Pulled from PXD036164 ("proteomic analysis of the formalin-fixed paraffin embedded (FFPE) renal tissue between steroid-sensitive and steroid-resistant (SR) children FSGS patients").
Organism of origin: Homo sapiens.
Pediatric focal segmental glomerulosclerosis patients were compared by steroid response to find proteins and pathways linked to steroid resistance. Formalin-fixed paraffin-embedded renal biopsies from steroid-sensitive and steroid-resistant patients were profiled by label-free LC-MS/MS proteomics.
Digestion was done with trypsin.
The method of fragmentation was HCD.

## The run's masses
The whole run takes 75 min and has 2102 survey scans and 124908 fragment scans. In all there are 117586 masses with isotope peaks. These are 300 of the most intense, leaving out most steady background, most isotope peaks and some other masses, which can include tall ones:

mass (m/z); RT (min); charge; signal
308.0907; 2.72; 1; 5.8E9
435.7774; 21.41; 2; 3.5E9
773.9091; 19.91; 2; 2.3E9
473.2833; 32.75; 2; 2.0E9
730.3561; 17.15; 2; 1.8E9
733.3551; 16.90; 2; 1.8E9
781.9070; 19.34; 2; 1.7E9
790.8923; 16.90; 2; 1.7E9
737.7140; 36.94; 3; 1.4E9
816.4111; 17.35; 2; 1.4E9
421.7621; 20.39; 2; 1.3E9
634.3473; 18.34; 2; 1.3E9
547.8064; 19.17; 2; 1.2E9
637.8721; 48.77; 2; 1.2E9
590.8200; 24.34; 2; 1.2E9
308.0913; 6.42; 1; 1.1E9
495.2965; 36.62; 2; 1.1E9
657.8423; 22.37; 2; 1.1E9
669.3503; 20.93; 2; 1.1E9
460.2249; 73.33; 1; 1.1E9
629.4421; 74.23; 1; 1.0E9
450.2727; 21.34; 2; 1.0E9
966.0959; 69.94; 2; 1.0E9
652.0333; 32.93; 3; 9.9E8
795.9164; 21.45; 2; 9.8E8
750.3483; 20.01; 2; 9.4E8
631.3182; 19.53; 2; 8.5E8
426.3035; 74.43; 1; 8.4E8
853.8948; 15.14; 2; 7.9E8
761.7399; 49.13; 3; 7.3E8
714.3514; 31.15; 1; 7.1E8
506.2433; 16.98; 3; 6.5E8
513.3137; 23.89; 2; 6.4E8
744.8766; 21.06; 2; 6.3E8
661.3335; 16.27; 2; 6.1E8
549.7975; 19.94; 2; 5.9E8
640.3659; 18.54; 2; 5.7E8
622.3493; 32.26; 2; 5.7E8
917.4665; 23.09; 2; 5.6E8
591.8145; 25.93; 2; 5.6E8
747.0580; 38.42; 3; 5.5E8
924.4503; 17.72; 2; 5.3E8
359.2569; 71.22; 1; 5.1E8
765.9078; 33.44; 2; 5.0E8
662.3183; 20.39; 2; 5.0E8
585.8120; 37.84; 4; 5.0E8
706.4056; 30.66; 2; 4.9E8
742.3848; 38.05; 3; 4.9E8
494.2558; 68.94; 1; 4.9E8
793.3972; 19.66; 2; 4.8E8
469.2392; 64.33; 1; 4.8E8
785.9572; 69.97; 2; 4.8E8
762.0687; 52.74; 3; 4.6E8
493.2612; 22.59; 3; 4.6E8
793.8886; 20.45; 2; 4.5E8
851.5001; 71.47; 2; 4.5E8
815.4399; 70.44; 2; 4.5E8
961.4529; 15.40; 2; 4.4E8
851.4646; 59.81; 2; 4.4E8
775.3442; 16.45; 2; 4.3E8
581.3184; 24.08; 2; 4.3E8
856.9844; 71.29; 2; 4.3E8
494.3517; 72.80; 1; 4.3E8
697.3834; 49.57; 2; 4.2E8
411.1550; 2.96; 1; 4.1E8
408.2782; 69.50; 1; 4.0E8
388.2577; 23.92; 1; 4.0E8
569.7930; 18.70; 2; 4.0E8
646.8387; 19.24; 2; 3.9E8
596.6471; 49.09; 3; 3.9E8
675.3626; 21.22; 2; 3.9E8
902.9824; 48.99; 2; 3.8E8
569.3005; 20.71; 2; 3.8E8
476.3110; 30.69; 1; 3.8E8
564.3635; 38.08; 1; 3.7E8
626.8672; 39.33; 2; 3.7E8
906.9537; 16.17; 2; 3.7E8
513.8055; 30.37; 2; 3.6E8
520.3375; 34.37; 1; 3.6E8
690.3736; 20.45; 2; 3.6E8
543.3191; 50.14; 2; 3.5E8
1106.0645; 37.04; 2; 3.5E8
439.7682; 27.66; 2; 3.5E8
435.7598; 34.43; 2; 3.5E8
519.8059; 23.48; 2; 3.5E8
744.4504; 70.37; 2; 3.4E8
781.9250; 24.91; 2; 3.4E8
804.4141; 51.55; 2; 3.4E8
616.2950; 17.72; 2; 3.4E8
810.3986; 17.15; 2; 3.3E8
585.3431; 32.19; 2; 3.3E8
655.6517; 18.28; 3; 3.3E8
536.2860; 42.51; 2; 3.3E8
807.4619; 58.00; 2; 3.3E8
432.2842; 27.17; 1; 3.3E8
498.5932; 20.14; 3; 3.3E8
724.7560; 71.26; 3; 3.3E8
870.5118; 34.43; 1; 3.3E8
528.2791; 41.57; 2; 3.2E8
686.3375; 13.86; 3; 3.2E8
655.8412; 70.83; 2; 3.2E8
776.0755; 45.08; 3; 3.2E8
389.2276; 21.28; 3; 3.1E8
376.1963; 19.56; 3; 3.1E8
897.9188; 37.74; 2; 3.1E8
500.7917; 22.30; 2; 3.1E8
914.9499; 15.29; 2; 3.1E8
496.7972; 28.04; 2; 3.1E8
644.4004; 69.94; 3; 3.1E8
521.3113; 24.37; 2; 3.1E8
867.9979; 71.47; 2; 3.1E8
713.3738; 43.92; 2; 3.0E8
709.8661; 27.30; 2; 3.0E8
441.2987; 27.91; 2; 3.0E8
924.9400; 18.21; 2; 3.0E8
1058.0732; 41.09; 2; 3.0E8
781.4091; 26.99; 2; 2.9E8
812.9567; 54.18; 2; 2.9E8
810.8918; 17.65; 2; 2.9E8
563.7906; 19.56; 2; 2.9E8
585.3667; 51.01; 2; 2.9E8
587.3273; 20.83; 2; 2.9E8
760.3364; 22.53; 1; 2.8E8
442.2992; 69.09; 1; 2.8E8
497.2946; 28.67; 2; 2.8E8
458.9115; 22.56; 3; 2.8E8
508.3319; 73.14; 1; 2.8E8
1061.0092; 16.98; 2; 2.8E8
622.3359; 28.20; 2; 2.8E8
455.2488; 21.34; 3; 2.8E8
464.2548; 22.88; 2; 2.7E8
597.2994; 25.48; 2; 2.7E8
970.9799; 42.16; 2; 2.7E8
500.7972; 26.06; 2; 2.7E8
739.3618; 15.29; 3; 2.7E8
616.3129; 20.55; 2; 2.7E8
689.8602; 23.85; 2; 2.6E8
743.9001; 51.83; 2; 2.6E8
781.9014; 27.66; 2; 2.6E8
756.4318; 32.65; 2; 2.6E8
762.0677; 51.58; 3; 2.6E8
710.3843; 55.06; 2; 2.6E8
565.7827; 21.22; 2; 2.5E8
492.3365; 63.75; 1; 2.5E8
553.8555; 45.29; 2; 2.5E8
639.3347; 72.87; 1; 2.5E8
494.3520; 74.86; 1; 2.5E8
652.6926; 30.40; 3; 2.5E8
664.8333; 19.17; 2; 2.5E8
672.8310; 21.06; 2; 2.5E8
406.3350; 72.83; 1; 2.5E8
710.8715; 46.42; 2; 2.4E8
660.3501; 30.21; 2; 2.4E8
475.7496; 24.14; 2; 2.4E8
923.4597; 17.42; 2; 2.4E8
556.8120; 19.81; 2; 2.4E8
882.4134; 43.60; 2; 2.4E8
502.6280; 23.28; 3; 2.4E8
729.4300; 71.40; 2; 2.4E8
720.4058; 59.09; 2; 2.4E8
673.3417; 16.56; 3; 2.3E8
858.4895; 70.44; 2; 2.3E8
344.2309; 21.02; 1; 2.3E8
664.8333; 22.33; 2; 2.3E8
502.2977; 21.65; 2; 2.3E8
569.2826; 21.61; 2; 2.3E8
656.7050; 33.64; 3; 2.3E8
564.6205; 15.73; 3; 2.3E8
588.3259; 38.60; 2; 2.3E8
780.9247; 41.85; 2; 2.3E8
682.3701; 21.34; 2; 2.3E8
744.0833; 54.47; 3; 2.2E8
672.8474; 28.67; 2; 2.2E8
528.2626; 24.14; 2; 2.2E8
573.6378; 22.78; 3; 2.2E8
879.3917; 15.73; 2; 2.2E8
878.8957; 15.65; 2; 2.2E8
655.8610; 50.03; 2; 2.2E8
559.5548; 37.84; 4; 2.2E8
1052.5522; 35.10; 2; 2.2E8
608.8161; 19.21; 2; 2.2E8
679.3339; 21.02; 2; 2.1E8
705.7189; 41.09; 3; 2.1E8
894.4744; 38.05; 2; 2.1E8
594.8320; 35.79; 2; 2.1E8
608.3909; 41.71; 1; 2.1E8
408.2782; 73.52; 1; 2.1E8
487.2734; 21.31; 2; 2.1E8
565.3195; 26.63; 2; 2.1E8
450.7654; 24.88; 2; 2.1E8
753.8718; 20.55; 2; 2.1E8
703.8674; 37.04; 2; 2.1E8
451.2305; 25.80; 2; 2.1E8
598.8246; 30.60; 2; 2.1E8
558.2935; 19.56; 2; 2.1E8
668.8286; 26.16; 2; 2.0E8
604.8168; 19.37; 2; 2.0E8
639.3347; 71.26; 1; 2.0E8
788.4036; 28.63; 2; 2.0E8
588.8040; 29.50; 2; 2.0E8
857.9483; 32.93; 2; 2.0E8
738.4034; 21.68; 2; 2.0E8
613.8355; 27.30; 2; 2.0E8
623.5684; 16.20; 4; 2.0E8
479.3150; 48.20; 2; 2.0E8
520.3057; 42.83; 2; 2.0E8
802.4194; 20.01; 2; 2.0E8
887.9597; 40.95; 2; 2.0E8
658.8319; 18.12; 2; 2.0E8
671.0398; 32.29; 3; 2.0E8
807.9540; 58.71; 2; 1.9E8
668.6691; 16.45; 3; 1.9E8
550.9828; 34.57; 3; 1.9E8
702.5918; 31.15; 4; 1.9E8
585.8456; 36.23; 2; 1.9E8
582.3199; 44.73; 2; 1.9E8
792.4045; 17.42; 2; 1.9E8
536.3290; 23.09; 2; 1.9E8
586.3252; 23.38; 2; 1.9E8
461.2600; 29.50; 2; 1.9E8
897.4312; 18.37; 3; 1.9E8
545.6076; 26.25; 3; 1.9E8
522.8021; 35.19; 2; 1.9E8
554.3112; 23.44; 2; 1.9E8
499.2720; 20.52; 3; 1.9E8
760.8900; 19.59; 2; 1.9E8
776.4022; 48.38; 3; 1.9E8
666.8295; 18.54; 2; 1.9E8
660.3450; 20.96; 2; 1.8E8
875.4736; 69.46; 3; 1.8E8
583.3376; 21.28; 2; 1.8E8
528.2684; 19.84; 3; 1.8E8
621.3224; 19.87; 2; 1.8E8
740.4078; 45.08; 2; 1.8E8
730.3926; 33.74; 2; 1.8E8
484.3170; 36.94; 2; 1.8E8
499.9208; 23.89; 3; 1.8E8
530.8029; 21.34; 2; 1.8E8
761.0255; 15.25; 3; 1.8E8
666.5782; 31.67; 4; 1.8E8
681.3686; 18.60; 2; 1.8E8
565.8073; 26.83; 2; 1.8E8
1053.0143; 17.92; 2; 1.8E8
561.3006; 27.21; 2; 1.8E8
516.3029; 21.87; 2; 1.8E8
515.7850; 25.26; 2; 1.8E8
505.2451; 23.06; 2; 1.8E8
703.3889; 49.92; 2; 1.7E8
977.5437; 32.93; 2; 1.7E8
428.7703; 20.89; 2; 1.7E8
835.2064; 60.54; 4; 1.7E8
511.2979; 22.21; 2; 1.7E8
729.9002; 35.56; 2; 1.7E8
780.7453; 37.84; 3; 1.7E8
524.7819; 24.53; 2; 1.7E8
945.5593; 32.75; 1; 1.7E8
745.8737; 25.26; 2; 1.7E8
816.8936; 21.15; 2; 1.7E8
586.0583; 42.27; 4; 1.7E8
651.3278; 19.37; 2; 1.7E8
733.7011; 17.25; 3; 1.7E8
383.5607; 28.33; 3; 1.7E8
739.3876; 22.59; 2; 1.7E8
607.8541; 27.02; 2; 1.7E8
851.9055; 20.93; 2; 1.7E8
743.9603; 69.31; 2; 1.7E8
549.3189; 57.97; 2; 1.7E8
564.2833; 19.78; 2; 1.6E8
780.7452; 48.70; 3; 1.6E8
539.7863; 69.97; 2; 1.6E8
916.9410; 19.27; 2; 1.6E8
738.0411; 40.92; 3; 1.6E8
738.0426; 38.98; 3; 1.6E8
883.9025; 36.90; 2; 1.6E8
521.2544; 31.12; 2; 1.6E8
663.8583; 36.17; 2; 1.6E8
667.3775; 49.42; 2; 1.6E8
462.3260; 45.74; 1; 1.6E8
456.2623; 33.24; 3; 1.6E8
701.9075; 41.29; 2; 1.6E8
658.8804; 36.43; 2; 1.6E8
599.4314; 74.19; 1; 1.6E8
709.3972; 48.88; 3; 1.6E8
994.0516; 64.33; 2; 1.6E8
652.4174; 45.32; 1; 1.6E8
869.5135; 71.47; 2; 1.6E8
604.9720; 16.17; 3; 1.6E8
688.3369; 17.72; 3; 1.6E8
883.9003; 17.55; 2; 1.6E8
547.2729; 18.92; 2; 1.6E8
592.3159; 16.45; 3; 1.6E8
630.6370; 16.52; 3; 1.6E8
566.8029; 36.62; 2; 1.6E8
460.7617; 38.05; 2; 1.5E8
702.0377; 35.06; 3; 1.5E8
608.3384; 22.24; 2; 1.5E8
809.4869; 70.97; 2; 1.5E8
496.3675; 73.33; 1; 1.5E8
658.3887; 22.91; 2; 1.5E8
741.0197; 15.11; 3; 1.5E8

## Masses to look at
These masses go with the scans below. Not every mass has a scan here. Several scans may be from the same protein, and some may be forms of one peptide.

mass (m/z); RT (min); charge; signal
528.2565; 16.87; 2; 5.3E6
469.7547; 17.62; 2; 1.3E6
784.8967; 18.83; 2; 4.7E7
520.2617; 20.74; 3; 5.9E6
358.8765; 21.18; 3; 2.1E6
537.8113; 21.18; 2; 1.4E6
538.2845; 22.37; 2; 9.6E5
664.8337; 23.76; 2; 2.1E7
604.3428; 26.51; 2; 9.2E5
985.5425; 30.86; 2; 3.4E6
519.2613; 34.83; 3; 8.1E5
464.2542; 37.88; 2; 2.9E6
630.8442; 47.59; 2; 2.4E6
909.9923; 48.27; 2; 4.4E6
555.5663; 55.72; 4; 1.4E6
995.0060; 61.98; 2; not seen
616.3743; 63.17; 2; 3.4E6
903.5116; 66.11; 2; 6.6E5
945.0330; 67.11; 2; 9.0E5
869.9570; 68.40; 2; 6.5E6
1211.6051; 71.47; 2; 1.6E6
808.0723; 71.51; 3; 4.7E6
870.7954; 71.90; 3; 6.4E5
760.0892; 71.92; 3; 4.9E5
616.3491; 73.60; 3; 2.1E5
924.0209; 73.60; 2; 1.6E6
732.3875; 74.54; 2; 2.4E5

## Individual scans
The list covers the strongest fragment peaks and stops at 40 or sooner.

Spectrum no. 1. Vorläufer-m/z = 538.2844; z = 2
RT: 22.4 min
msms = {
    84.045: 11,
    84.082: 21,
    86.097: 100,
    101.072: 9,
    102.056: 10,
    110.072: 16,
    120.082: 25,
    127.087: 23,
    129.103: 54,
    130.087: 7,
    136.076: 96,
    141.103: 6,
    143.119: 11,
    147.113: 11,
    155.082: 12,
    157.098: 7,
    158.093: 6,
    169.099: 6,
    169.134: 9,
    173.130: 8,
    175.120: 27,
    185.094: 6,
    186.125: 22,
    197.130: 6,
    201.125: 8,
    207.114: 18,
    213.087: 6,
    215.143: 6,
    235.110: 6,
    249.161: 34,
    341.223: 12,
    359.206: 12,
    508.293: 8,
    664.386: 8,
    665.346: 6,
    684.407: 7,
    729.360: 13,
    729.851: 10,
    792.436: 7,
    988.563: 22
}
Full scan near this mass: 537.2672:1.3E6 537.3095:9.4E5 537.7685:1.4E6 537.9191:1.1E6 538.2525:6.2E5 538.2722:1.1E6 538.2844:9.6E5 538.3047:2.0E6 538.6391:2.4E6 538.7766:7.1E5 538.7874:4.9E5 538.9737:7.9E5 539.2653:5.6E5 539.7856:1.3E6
First choice: GPADINGYIR
Conf.: 90%
From: Inactive phospholipase C-like protein 1 (PLCL1, Q15111)
Assignments: 175.120 (y1) | 508.293 (y4) | 155.082 (b2) | 158.093 (y1-NH3) | 127.087 (a2) | 86.097 (Imm-L/I) | 136.076 (Imm-Y)

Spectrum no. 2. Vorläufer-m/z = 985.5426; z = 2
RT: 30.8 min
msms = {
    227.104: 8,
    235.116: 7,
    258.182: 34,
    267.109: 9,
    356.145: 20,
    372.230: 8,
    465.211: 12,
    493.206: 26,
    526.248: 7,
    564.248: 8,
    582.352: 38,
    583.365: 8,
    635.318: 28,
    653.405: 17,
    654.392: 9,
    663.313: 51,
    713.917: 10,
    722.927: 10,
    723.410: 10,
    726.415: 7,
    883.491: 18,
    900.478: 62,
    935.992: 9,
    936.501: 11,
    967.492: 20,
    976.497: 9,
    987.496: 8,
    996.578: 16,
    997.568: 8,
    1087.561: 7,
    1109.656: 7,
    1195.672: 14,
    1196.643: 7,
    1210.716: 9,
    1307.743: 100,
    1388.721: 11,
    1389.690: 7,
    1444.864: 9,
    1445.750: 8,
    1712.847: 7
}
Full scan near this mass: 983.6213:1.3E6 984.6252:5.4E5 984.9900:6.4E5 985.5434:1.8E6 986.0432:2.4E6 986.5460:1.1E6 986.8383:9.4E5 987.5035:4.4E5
First choice: unknown

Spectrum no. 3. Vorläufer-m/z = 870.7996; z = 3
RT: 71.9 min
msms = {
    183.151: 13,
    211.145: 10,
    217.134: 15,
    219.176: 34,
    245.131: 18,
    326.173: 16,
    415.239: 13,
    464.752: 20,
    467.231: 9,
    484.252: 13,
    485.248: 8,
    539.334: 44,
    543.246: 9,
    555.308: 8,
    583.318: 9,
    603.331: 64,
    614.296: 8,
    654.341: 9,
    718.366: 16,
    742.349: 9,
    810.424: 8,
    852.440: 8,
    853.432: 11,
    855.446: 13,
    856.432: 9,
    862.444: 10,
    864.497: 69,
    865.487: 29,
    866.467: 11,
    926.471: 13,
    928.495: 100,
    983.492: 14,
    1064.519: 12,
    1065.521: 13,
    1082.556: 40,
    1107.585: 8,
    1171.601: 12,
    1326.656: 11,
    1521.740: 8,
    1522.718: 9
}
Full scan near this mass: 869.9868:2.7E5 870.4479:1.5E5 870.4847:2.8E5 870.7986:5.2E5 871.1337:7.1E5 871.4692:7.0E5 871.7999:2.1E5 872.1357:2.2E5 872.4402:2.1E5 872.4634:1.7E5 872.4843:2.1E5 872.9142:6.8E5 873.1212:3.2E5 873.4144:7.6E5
First choice: GGGEELAQLAGVPFLGSVPLDPALM(+15.99)R
Conf.: 90%
From: Cytosolic Fe-S cluster assembly factor NUBP2 (NUBP2, Q9Y5Y2)
Assignments: 603.331 (y5) | 718.366 (y6) | 928.495 (y8) | 464.752 (y8²⁺) | 1171.601 (y11) | 543.246 (b6) | 742.349 (b8) | 926.471 (b10) | 983.492 (b11) | 1082.556 (b12) | 1326.656 (b14) | 245.131 (y4-NH3²⁺) | 539.334 (y5-CH4SO) | 864.497 (y8-CH4SO) | 1064.519 (b12-H2O) | 1065.521 (b12-NH3) | 183.151 (int. PL-CO) | 211.145 (int. PL) | 326.173 (int. PLD) | 415.239 (int. PFLG)

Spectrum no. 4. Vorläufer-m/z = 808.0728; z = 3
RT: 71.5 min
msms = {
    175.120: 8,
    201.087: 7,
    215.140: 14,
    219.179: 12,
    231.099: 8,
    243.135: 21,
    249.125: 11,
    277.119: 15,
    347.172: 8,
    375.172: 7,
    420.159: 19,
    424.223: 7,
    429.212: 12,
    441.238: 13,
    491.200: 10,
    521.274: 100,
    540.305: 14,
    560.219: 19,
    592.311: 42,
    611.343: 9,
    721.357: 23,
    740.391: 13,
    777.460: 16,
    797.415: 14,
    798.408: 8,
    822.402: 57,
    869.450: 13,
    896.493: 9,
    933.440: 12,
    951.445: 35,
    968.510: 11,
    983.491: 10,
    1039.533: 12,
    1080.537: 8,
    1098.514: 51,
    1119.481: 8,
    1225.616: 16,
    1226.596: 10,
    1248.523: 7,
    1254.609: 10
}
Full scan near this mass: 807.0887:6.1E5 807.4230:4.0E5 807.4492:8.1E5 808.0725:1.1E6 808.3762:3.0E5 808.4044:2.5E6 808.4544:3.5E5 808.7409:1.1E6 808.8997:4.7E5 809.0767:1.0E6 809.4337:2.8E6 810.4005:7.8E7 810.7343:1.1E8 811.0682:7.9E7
First choice: LEWPLTEVAEGVFETEAPGGYK
Conf.: 99%
From: Glyoxalase domain-containing protein 4 (GLOD4, Q9HC38)
Assignments: 424.223 (y4) | 521.274 (y5) | 592.311 (y6) | 721.357 (y7) | 822.402 (y8) | 951.445 (y9) | 1098.514 (y10) | 1254.609 (y12) | 243.135 (b2) | 429.212 (b3) | 740.391 (b6) | 869.450 (b7) | 968.510 (b8) | 1039.533 (b9) | 1225.616 (b11) | 933.440 (y9-H2O) | 215.140 (a2) | 201.087 (int. AE) | 231.099 (int. TE) | 249.125 (int. FE-CO) | 277.119 (int. FE) | 441.238 (int. PLTE) | 540.305 (int. PLTEV) | 611.343 (int. PLTEVA)

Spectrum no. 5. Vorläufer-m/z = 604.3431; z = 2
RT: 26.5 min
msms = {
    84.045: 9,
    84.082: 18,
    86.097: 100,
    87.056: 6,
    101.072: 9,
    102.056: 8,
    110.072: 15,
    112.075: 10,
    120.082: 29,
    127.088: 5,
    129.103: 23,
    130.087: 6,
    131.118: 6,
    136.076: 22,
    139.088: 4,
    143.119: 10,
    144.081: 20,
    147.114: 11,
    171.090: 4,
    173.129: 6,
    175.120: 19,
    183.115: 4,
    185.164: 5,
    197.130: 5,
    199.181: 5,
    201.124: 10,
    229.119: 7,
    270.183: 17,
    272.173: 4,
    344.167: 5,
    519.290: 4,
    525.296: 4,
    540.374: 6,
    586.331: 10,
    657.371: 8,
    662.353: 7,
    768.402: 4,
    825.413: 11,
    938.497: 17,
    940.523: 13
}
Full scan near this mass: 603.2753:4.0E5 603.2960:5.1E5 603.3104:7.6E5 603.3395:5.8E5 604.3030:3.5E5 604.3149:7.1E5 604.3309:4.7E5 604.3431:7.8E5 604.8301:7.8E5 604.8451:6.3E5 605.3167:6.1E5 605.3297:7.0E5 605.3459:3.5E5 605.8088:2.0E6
First choice: IK(+27.99)LYSESLAR
Conf.: 25%
Competing matches: (+27.99)-IKLYSESLAR, probability 15%
Too few site-determining ions to place the modification firmly.
From: Rab GDP dissociation inhibitor beta (GDI2, P50395) (or a close relative), if the peptide is right
Assignments, assuming the first: 175.120 (y1) | 662.353 (y6) | 825.413 (y7) | 938.497 (y8) | 270.183 (b2) | 84.045 (Imm-E-H2O) | 86.097 (Imm-L/I) | 102.056 (Imm-E) | 136.076 (Imm-Y)

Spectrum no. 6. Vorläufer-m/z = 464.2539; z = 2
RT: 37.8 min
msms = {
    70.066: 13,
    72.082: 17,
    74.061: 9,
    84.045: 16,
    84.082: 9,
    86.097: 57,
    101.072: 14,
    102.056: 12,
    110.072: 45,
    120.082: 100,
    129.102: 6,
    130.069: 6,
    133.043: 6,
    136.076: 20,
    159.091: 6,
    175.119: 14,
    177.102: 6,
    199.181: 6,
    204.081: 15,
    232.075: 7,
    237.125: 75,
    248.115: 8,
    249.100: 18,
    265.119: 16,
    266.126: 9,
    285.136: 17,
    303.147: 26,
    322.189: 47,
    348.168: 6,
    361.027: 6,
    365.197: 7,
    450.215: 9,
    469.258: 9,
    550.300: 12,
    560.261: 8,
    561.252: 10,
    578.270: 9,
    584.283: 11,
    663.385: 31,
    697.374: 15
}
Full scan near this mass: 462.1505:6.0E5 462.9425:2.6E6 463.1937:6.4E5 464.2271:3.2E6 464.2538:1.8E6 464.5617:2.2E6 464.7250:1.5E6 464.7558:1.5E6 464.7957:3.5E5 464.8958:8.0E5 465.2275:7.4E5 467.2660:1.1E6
First choice: TYLLDFR
Conf.: 95%
From: 5'-AMP-activated protein kinase catalytic subunit alpha-1 (PRKAA1, Q13131)
Assignments: 175.119 (y1) | 322.189 (y2) | 550.300 (y4) | 663.385 (y5) | 265.119 (b2) | 74.061 (a1) | 237.125 (a2) | 86.097 (Imm-L/I) | 120.082 (Imm-F) | 136.076 (Imm-Y)

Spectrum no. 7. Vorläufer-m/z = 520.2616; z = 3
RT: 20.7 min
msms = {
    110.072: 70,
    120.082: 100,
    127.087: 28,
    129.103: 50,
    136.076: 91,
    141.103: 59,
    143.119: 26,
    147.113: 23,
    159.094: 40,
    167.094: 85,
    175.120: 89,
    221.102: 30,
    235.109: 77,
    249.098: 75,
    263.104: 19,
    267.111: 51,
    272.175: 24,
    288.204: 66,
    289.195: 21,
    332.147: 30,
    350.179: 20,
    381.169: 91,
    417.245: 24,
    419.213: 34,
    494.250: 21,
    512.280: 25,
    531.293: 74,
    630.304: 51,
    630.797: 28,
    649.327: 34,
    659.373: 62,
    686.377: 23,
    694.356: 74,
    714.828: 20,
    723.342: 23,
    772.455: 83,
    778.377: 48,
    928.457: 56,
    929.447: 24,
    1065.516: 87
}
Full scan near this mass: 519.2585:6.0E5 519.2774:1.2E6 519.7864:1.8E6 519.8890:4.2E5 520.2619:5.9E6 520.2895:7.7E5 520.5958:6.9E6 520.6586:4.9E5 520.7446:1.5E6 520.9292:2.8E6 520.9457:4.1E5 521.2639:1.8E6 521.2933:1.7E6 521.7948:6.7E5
First choice: IWH(+57.02)HSFYNELR
Conf.: 90%
From: Actin, aortic smooth muscle (ACTA2, P62736) (or a close relative)
Assignments: 175.120 (y1) | 288.204 (y2) | 417.245 (y3) | 531.293 (y4) | 694.356 (y5) | 928.457 (y7) | 1065.516 (y8) | 630.304 (y9²⁺) | 723.342 (y10²⁺) | 494.250 (b3) | 714.828 (y10-NH3²⁺) | 272.175 (a2) | 235.109 (int. SF) | 332.147 (int. H(+57.02)H) | 381.169 (int. WH(+57.02)) | 110.072 (Imm-H) | 120.082 (Imm-F) | 136.076 (Imm-Y) | 159.094 (Imm-W)

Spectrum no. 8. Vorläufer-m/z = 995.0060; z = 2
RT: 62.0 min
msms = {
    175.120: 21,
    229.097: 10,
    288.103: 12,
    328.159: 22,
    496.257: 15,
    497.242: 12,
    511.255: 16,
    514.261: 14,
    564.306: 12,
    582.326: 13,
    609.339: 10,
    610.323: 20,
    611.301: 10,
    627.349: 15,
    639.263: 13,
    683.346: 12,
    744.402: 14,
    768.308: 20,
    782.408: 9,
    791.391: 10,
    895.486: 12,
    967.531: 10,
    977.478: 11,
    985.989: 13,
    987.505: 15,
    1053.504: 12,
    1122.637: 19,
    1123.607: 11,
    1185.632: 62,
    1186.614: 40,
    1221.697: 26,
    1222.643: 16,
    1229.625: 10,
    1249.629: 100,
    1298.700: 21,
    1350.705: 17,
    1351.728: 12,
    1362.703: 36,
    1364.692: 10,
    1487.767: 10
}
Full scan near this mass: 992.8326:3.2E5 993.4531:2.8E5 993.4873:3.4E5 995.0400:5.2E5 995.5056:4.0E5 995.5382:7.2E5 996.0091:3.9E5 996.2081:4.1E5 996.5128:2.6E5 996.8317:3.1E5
First choice: (+42.01)-MNVDHEVNLLVEEIHR
Conf.: 99%
From: Costars family protein ABRACL (ABRACL, Q9P1F3)
Assignments: 175.120 (y1) | 683.346 (y5) | 782.408 (y6) | 895.486 (y7) | 1122.637 (y9) | 1221.697 (y10) | 1487.767 (y12) | 744.402 (y12²⁺) | 288.103 (b2) | 639.263 (b5) | 768.308 (b6) | 985.989 (p-H2O²⁺)

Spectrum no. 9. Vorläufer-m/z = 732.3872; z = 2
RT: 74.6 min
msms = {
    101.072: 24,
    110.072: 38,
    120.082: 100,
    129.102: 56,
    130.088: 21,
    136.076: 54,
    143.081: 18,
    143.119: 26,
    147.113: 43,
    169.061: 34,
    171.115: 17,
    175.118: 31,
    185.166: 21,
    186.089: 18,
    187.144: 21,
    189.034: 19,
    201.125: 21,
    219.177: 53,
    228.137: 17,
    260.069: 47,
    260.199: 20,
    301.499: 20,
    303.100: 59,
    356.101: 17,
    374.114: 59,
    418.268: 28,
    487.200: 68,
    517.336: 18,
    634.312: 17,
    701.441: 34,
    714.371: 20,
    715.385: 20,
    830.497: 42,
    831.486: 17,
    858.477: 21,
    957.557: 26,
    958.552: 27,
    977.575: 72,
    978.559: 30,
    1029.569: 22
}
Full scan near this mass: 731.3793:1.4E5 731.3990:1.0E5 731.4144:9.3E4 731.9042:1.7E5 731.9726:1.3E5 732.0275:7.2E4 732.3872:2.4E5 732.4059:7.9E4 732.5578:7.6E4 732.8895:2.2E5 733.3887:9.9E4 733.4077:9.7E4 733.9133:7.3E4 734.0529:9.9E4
First choice: (+27.99)-C(+57.02)ANLFEALVGTLK
Conf.: 90%
From: Costars family protein ABRACL (ABRACL, Q9P1F3)
Assignments: 147.113 (y1) | 260.199 (y2) | 418.268 (y4) | 517.336 (y5) | 830.497 (y8) | 977.575 (y9) | 189.034 (b1) | 260.069 (b2) | 374.114 (b3) | 487.200 (b4) | 129.102 (y1-H2O) | 130.088 (y1-NH3) | 356.101 (b3-H2O) | 186.089 (int. AN) | 228.137 (int. NL) | 120.082 (Imm-F)

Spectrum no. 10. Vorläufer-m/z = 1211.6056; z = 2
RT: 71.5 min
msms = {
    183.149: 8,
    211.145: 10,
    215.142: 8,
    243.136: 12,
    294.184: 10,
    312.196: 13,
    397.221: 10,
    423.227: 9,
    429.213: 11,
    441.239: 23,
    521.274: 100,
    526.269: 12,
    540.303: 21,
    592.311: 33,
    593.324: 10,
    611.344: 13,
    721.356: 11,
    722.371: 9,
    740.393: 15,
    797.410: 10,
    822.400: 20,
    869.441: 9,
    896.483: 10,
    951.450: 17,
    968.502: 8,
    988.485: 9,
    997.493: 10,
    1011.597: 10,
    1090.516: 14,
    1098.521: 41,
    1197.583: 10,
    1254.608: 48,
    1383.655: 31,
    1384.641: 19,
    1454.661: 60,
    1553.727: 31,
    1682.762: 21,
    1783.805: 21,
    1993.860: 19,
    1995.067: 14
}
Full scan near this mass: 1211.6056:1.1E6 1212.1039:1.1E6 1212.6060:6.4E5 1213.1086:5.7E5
Same neutral mass as scan 4, at another charge and at about the same time. The peaks in common include that scan's b8, y5, y6, y7, y8, y9, y10 and y12.
First choice: LEWPLTEVAEGVFETEAPGGYK
Conf.: 99%
From: Glyoxalase domain-containing protein 4 (GLOD4, Q9HC38)
Assignments: 521.274 (y5) | 592.311 (y6) | 721.356 (y7) | 822.400 (y8) | 951.450 (y9) | 1098.521 (y10) | 1197.583 (y11) | 1254.608 (y12) | 1383.655 (y13) | 1454.661 (y14) | 1553.727 (y15) | 1682.762 (y16) | 1783.805 (y17) | 997.493 (y19²⁺) | 1090.516 (y20²⁺) | 243.136 (b2) | 429.213 (b3) | 526.269 (b4) | 740.393 (b6) | 869.441 (b7) | 968.502 (b8) | 988.485 (y19-H2O²⁺) | 215.142 (a2) | 183.149 (int. PL-CO) | 211.145 (int. PL) | 441.239 (int. PLTE) | 540.303 (int. PLTEV) | 611.344 (int. PLTEVA)

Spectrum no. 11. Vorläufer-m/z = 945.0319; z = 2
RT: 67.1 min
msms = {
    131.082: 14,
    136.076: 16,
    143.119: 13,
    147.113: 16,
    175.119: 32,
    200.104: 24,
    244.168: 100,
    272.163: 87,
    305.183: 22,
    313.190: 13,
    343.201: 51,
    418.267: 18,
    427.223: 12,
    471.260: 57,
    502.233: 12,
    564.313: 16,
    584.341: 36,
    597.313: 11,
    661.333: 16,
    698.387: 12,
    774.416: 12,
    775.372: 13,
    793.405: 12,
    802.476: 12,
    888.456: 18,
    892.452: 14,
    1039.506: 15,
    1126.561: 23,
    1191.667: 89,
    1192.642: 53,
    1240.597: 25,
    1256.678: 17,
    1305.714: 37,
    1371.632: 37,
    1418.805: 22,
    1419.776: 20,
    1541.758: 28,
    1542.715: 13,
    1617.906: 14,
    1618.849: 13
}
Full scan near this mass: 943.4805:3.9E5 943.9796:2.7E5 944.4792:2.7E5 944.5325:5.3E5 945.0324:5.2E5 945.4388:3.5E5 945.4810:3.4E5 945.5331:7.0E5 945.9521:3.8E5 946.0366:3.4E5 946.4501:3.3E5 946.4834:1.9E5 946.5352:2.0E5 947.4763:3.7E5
First choice: unknown

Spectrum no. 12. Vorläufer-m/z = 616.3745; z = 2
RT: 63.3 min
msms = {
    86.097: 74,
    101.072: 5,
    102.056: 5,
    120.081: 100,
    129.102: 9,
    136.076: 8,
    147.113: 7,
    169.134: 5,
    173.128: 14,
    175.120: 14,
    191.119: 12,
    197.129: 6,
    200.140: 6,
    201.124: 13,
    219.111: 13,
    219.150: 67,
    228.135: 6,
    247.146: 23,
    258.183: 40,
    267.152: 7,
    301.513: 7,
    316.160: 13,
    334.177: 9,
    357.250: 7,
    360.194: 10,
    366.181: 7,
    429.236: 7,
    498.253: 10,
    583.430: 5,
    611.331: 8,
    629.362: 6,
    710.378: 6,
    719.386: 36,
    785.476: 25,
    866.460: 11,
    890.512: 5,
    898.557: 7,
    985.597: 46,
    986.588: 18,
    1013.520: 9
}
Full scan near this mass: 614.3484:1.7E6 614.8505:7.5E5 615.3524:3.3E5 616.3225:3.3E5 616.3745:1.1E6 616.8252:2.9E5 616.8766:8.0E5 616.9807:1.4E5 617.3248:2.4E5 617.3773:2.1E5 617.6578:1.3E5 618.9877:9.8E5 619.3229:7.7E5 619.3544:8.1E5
First choice: unknown

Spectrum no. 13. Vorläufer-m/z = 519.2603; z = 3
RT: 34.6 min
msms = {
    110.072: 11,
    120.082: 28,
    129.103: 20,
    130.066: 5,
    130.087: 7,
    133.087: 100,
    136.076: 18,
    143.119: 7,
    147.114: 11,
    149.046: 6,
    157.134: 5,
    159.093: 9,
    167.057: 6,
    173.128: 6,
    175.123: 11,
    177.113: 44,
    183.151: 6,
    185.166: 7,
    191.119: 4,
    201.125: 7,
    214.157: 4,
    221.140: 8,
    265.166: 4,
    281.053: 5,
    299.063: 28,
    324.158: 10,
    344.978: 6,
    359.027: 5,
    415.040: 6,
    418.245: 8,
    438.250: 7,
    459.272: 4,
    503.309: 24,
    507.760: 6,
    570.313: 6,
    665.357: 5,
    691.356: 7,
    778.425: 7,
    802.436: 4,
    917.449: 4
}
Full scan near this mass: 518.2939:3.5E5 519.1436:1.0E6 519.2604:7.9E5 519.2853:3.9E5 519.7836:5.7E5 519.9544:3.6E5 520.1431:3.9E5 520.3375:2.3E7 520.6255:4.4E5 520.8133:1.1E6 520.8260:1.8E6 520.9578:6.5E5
First choice: FAPPEPPESWSGVR
Conf.: 90%
From: Cocaine esterase (CES2, O00748)
Assignments: 418.245 (y4) | 691.356 (y6) | 917.449 (y8) | 507.760 (y9²⁺) | 191.119 (a2) | 120.082 (Imm-F) | 159.093 (Imm-W)

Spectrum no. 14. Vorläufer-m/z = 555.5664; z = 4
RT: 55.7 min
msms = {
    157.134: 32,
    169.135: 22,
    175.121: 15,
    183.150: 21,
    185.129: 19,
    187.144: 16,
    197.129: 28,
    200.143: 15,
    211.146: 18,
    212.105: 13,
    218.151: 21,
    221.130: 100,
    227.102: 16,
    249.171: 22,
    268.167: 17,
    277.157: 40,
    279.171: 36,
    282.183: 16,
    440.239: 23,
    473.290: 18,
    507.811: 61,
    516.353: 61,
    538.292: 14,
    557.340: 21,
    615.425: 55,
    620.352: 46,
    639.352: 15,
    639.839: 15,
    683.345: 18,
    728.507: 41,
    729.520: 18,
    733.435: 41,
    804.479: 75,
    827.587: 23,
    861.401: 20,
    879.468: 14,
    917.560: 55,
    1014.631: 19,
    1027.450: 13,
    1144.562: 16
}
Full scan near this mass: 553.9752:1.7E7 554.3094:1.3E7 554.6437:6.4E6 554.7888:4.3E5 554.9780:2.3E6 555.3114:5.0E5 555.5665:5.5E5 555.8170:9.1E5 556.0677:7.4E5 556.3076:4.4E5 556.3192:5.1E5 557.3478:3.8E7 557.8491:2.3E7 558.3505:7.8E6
First choice: TFYGLHQDFPSVVLVGLGK(+14.02)K
Conf.: 35%
From: Cytosol aminopeptidase (LAP3, P28838), if the peptide is right
Assignments: 516.353 (y5) | 615.425 (y6) | 728.507 (y7) | 827.587 (y8) | 221.130 (a2)

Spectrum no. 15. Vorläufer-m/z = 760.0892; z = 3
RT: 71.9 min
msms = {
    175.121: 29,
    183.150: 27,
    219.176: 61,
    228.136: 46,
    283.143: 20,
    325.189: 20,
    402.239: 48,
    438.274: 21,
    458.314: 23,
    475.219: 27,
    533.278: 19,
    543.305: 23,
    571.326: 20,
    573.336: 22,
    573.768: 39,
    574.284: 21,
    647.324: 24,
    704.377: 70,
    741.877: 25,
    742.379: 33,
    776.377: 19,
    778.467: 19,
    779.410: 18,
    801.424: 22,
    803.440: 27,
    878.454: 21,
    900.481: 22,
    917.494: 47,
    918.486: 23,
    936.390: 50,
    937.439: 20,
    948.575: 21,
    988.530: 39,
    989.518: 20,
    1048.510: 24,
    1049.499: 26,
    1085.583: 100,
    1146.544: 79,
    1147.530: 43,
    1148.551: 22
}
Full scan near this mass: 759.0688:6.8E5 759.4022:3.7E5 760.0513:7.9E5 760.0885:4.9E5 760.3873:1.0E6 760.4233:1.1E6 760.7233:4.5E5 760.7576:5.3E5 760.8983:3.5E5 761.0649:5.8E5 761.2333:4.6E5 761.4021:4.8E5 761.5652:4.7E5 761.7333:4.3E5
First choice: not identified

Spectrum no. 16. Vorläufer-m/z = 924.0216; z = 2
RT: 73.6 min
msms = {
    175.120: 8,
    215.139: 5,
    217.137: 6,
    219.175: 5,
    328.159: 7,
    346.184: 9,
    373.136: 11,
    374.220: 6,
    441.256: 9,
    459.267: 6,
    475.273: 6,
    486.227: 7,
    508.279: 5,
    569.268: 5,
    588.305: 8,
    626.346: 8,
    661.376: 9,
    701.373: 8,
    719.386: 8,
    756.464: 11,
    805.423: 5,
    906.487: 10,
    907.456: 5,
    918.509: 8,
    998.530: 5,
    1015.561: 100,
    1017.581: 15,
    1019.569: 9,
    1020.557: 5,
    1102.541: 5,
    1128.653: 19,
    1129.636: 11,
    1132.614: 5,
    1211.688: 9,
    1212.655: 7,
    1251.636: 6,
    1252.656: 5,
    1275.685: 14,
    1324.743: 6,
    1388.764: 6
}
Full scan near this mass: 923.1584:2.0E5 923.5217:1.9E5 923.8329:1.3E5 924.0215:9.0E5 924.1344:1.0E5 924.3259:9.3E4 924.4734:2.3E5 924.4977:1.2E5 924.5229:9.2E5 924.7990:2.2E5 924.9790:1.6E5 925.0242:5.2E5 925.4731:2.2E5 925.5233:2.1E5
First choice: MLTLLM(+15.99)LPPTFGDLLR
Conf.: 90%
From: Cocaine esterase (CES2, O00748)
Assignments: 175.120 (y1) | 918.509 (y8) | 1015.561 (y9) | 508.279 (y9²⁺) | 1128.653 (y10) | 1275.685 (y11) | 1388.764 (y12) | 346.184 (b3) | 459.267 (b4) | 719.386 (b6) | 998.530 (y9-NH3) | 1211.688 (y11-CH4SO) | 441.256 (b4-H2O) | 701.373 (b6-H2O) | 217.137 (a2) | 215.139 (int. LT)

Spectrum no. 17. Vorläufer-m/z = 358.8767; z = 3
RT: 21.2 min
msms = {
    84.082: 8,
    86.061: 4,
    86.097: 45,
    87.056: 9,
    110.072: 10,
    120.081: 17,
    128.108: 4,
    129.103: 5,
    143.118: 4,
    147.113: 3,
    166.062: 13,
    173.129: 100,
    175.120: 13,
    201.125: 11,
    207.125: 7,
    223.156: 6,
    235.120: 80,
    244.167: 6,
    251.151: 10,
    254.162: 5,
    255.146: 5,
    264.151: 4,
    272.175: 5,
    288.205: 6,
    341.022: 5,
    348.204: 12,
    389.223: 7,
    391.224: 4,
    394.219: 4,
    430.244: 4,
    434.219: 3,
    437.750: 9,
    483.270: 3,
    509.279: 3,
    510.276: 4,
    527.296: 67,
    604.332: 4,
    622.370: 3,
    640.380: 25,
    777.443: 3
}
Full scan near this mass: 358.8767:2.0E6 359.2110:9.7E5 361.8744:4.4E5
First choice: SLPHLPGTPR
Conf.: 99%
From: Ensconsin (MAP7, Q14244)
Assignments: 175.120 (y1) | 272.175 (y2) | 430.244 (y4) | 527.296 (y5) | 264.151 (y5²⁺) | 640.380 (y6) | 777.443 (y7) | 389.223 (y7²⁺) | 437.750 (y8²⁺) | 201.125 (b2) | 254.162 (y2-H2O) | 255.146 (y2-NH3) | 622.370 (y6-H2O) | 173.129 (a2) | 207.125 (int. PH-CO) | 223.156 (int. HL-CO) | 235.120 (int. PH) | 251.151 (int. HL) | 348.204 (int. LPH) | 86.097 (Imm-L/I) | 110.072 (Imm-H)

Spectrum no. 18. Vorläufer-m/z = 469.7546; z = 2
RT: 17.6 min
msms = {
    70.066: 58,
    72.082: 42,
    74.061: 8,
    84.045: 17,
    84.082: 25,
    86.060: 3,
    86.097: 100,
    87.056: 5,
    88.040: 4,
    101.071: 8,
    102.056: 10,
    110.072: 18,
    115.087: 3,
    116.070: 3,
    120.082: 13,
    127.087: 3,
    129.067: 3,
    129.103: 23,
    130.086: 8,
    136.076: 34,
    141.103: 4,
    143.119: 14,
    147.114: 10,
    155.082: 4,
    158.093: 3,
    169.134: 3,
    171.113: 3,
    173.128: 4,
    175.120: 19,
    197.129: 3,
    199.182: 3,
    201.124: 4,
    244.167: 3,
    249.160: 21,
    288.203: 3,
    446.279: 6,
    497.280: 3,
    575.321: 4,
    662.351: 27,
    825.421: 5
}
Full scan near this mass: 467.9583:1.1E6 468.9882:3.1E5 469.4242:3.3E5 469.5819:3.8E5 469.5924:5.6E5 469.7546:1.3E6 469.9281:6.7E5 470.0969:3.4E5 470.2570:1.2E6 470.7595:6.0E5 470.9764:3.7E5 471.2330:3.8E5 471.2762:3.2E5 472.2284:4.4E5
First choice: LYSESLAR
Conf.: 99%
From: Rab GDP dissociation inhibitor beta (GDI2, P50395) (or a close relative)
Assignments: 175.120 (y1) | 446.279 (y4) | 575.321 (y5) | 662.351 (y6) | 825.421 (y7) | 158.093 (y1-NH3) | 249.160 (a2) | 173.128 (int. SL-CO) | 201.124 (int. SL) | 84.045 (Imm-E-H2O) | 86.097 (Imm-L/I) | 102.056 (Imm-E) | 136.076 (Imm-Y)

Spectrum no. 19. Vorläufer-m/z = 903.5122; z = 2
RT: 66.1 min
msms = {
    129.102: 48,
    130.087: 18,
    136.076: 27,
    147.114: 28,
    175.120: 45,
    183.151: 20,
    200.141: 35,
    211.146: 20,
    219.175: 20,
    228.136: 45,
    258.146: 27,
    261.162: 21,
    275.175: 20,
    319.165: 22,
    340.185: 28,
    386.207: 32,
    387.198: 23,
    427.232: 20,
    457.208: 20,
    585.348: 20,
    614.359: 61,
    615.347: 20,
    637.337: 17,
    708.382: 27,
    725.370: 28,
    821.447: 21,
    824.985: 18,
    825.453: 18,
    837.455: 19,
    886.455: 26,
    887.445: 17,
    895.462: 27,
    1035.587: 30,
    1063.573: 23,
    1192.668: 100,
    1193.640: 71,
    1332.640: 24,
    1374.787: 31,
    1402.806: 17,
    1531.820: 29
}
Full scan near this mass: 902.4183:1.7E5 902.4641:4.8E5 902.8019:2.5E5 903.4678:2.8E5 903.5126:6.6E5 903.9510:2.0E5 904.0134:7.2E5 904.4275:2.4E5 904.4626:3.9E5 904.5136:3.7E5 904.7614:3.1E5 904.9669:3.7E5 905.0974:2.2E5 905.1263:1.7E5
First choice: (+27.99)-EIRPALELLEPIEQK
Conf.: 70%
From: Rab GDP dissociation inhibitor beta (GDI2, P50395), if the peptide is right
Assignments: 147.114 (y1) | 275.175 (y2) | 614.359 (y5) | 824.985 (y14²⁺) | 427.232 (b3) | 837.455 (b7) | 1192.668 (b10) | 1402.806 (b12) | 129.102 (y1-H2O) | 130.087 (y1-NH3) | 258.146 (y2-NH3) | 386.207 (y3-H2O) | 821.447 (b14-H2O²⁺)

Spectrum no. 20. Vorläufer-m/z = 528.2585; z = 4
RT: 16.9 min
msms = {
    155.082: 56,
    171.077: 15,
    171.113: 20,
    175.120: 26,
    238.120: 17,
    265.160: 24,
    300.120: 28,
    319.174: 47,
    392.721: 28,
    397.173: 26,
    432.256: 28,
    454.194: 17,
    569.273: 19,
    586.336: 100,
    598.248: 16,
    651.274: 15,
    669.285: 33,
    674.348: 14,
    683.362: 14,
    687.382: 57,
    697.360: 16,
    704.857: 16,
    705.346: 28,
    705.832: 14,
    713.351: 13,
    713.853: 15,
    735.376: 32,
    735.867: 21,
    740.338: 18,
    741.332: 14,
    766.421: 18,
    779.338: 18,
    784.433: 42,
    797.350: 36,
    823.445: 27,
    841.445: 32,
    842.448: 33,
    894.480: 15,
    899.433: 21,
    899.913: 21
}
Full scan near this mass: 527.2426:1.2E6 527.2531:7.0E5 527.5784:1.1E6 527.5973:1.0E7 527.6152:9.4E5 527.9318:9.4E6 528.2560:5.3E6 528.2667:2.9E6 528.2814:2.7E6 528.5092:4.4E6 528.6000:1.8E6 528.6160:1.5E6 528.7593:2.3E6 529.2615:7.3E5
First choice: not identified

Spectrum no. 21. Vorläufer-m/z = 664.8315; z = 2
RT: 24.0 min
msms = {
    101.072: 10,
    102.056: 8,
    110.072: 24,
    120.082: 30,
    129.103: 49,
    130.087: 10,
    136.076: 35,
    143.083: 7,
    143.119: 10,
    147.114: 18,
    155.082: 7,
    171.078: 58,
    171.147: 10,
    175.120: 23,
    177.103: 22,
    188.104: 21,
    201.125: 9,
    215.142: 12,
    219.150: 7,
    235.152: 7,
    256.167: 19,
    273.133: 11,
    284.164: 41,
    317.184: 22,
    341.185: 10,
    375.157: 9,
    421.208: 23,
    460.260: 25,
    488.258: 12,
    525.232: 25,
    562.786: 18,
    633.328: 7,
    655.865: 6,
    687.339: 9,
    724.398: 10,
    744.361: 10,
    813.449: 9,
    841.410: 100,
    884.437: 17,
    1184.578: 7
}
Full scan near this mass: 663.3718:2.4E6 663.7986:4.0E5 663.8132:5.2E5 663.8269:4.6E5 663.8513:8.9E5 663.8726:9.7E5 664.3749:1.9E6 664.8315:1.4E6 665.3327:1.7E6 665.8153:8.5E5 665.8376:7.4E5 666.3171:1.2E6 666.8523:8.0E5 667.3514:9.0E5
First choice: TLQPGDGEASTPR
Conf.: 30%
From: Multiple epidermal growth factor-like domains protein 8 (MEGF8, Q7Z7M0), if the peptide is right
Assignments: 175.120 (y1) | 460.260 (y4) | 215.142 (b2) | 101.072 (Imm-Q) | 102.056 (Imm-E)

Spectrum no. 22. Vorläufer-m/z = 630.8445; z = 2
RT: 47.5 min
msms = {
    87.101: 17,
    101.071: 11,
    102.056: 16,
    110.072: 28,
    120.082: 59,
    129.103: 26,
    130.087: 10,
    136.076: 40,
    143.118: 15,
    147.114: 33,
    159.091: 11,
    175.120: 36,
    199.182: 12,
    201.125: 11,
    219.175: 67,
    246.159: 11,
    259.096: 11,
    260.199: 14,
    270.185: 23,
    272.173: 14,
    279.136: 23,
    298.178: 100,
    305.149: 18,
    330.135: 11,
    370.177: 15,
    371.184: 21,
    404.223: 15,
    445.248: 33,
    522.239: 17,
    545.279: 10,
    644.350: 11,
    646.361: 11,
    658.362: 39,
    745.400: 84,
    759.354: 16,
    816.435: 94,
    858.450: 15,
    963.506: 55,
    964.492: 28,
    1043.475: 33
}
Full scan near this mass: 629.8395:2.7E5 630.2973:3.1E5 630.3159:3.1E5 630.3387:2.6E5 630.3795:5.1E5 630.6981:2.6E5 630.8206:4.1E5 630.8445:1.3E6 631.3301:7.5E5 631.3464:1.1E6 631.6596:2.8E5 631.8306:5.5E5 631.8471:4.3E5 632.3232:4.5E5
First choice: (+27.99)-GVLFASGQNLAR
Conf.: 85%
From: Cytosol aminopeptidase (LAP3, P28838)
Assignments: 175.120 (y1) | 246.159 (y2) | 658.362 (y6) | 745.400 (y7) | 816.435 (y8) | 963.506 (y9) | 298.178 (b3) | 445.248 (b4) | 270.185 (a3) | 101.071 (Imm-Q) | 120.082 (Imm-F)

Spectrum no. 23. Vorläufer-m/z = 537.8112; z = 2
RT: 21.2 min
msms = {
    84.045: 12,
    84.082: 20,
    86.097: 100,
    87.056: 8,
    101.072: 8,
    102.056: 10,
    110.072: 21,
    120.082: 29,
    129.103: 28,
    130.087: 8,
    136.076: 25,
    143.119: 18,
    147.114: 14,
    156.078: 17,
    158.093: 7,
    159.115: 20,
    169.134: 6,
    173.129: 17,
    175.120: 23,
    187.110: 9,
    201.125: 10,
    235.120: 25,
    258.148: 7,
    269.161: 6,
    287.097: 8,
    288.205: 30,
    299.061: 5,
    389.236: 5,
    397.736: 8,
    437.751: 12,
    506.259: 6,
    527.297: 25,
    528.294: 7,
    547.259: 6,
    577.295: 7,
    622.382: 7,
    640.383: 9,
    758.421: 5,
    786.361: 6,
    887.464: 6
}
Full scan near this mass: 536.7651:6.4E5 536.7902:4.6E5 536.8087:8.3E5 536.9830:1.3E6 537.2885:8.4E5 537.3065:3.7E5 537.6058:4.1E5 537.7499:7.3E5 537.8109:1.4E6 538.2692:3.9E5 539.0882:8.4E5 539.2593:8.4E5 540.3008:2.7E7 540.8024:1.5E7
Same neutral mass as scan 17, at another charge and at about the same time. Shared peaks include that scan's b2, y1, y5, y6 and y8²⁺.
First choice: SLPHLPGTPR
Conf.: 65%
From: Ensconsin (MAP7, Q14244), if the peptide is right
Assignments: 175.120 (y1) | 527.297 (y5) | 640.383 (y6) | 437.751 (y8²⁺) | 201.125 (b2) | 158.093 (y1-NH3) | 173.129 (a2) | 86.097 (Imm-L/I) | 110.072 (Imm-H)

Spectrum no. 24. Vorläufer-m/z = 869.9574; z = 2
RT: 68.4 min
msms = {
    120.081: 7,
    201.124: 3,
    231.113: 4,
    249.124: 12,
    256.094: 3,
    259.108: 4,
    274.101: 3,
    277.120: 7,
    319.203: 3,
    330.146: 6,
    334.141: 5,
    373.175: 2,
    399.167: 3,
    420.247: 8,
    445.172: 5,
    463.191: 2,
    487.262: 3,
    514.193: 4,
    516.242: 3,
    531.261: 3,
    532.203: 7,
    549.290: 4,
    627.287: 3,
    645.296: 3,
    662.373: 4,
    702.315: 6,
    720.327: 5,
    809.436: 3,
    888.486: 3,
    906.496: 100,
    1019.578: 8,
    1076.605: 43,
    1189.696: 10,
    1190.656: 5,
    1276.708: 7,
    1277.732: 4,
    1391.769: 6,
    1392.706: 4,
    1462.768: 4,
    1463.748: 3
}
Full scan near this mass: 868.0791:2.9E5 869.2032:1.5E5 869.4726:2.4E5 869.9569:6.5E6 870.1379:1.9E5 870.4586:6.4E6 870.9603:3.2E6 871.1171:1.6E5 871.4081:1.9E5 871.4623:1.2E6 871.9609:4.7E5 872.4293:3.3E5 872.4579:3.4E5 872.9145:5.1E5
First choice: unassigned

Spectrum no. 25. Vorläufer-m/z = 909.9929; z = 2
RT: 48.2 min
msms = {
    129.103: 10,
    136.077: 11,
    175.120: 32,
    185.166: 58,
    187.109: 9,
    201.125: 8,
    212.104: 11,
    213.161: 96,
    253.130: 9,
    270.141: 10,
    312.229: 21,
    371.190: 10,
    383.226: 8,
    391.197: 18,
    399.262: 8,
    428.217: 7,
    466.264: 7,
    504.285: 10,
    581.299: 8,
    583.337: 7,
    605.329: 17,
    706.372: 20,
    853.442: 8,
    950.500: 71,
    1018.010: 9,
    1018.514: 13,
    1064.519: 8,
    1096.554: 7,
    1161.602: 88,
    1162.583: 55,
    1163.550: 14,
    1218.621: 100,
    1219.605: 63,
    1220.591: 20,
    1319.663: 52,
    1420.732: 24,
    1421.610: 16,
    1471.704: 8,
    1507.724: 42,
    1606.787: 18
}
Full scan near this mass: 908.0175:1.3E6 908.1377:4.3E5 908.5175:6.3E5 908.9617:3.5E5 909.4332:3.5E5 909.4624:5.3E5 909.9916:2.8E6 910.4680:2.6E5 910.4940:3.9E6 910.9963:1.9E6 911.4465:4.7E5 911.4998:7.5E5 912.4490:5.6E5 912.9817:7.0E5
First choice: VIVSTTGPNPFTTLTDR
Conf.: 99%
From: Alpha-adducin (ADD1, P35611)
Assignments: 175.120 (y1) | 391.197 (y3) | 504.285 (y4) | 605.329 (y5) | 706.372 (y6) | 853.442 (y7) | 950.500 (y8) | 1064.519 (y9) | 1161.602 (y10) | 581.299 (y10²⁺) | 1218.621 (y11) | 1319.663 (y12) | 1420.732 (y13) | 1507.724 (y14) | 1606.787 (y15) | 213.161 (b2) | 312.229 (b3) | 399.262 (b4) | 583.337 (b6-H2O) | 1096.554 (b11-NH3) | 185.166 (a2) | 187.109 (int. VS) | 212.104 (int. PN)

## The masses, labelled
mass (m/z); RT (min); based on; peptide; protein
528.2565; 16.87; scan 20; unassigned; -
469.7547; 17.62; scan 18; LYSESLAR; GDI2 (or a close relative)
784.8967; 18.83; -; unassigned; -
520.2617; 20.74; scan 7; IWH(+57.02)HSFYNELR; ACTA2 (or a close relative)
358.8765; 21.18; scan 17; SLPHLPGTPR; MAP7
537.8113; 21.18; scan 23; SLPHLPGTPR (uncertain); MAP7, if the peptide is right
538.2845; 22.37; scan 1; GPADINGYIR; PLCL1
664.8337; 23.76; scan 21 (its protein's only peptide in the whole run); TLQPGDGEASTPR (only a guess); MEGF8, if the peptide is right (rests on one peptide)
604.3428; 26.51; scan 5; IK(+27.99)LYSESLAR (only a guess); GDI2 (or a close relative), if the peptide is right
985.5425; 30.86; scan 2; unassigned; -
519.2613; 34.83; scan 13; FAPPEPPESWSGVR; CES2
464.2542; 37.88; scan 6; TYLLDFR; PRKAA1
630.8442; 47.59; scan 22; (+27.99)-GVLFASGQNLAR; LAP3
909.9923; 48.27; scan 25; VIVSTTGPNPFTTLTDR; ADD1
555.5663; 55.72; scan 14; TFYGLHQDFPSVVLVGLGK(+14.02)K (only a guess); LAP3, if the peptide is right
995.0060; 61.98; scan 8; (+42.01)-MNVDHEVNLLVEEIHR; ABRACL
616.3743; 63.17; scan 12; unassigned; -
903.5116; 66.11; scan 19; (+27.99)-EIRPALELLEPIEQK (uncertain); GDI2, if the peptide is right
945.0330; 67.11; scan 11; unassigned; -
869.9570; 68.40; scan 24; unassigned; -
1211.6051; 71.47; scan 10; LEWPLTEVAEGVFETEAPGGYK; GLOD4
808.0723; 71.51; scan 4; LEWPLTEVAEGVFETEAPGGYK; GLOD4
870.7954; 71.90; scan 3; GGGEELAQLAGVPFLGSVPLDPALM(+15.99)R; NUBP2
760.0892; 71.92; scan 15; unassigned; -
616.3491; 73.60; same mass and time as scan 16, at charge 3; MLTLLM(+15.99)LPPTFGDLLR; CES2
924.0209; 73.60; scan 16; MLTLLM(+15.99)LPPTFGDLLR; CES2
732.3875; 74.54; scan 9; (+27.99)-C(+57.02)ANLFEALVGTLK; ABRACL

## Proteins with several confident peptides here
- Scans 8 and 9: 2 peptides of Costars family protein ABRACL (ABRACL, Q9P1F3). These scans cover residues 1-16 and 39-51 of its 81 residues.
- Scans 13 and 16: 2 peptides of Cocaine esterase (CES2, O00748). These scans cover residues 73-86 and 375-390 of its 559 residues.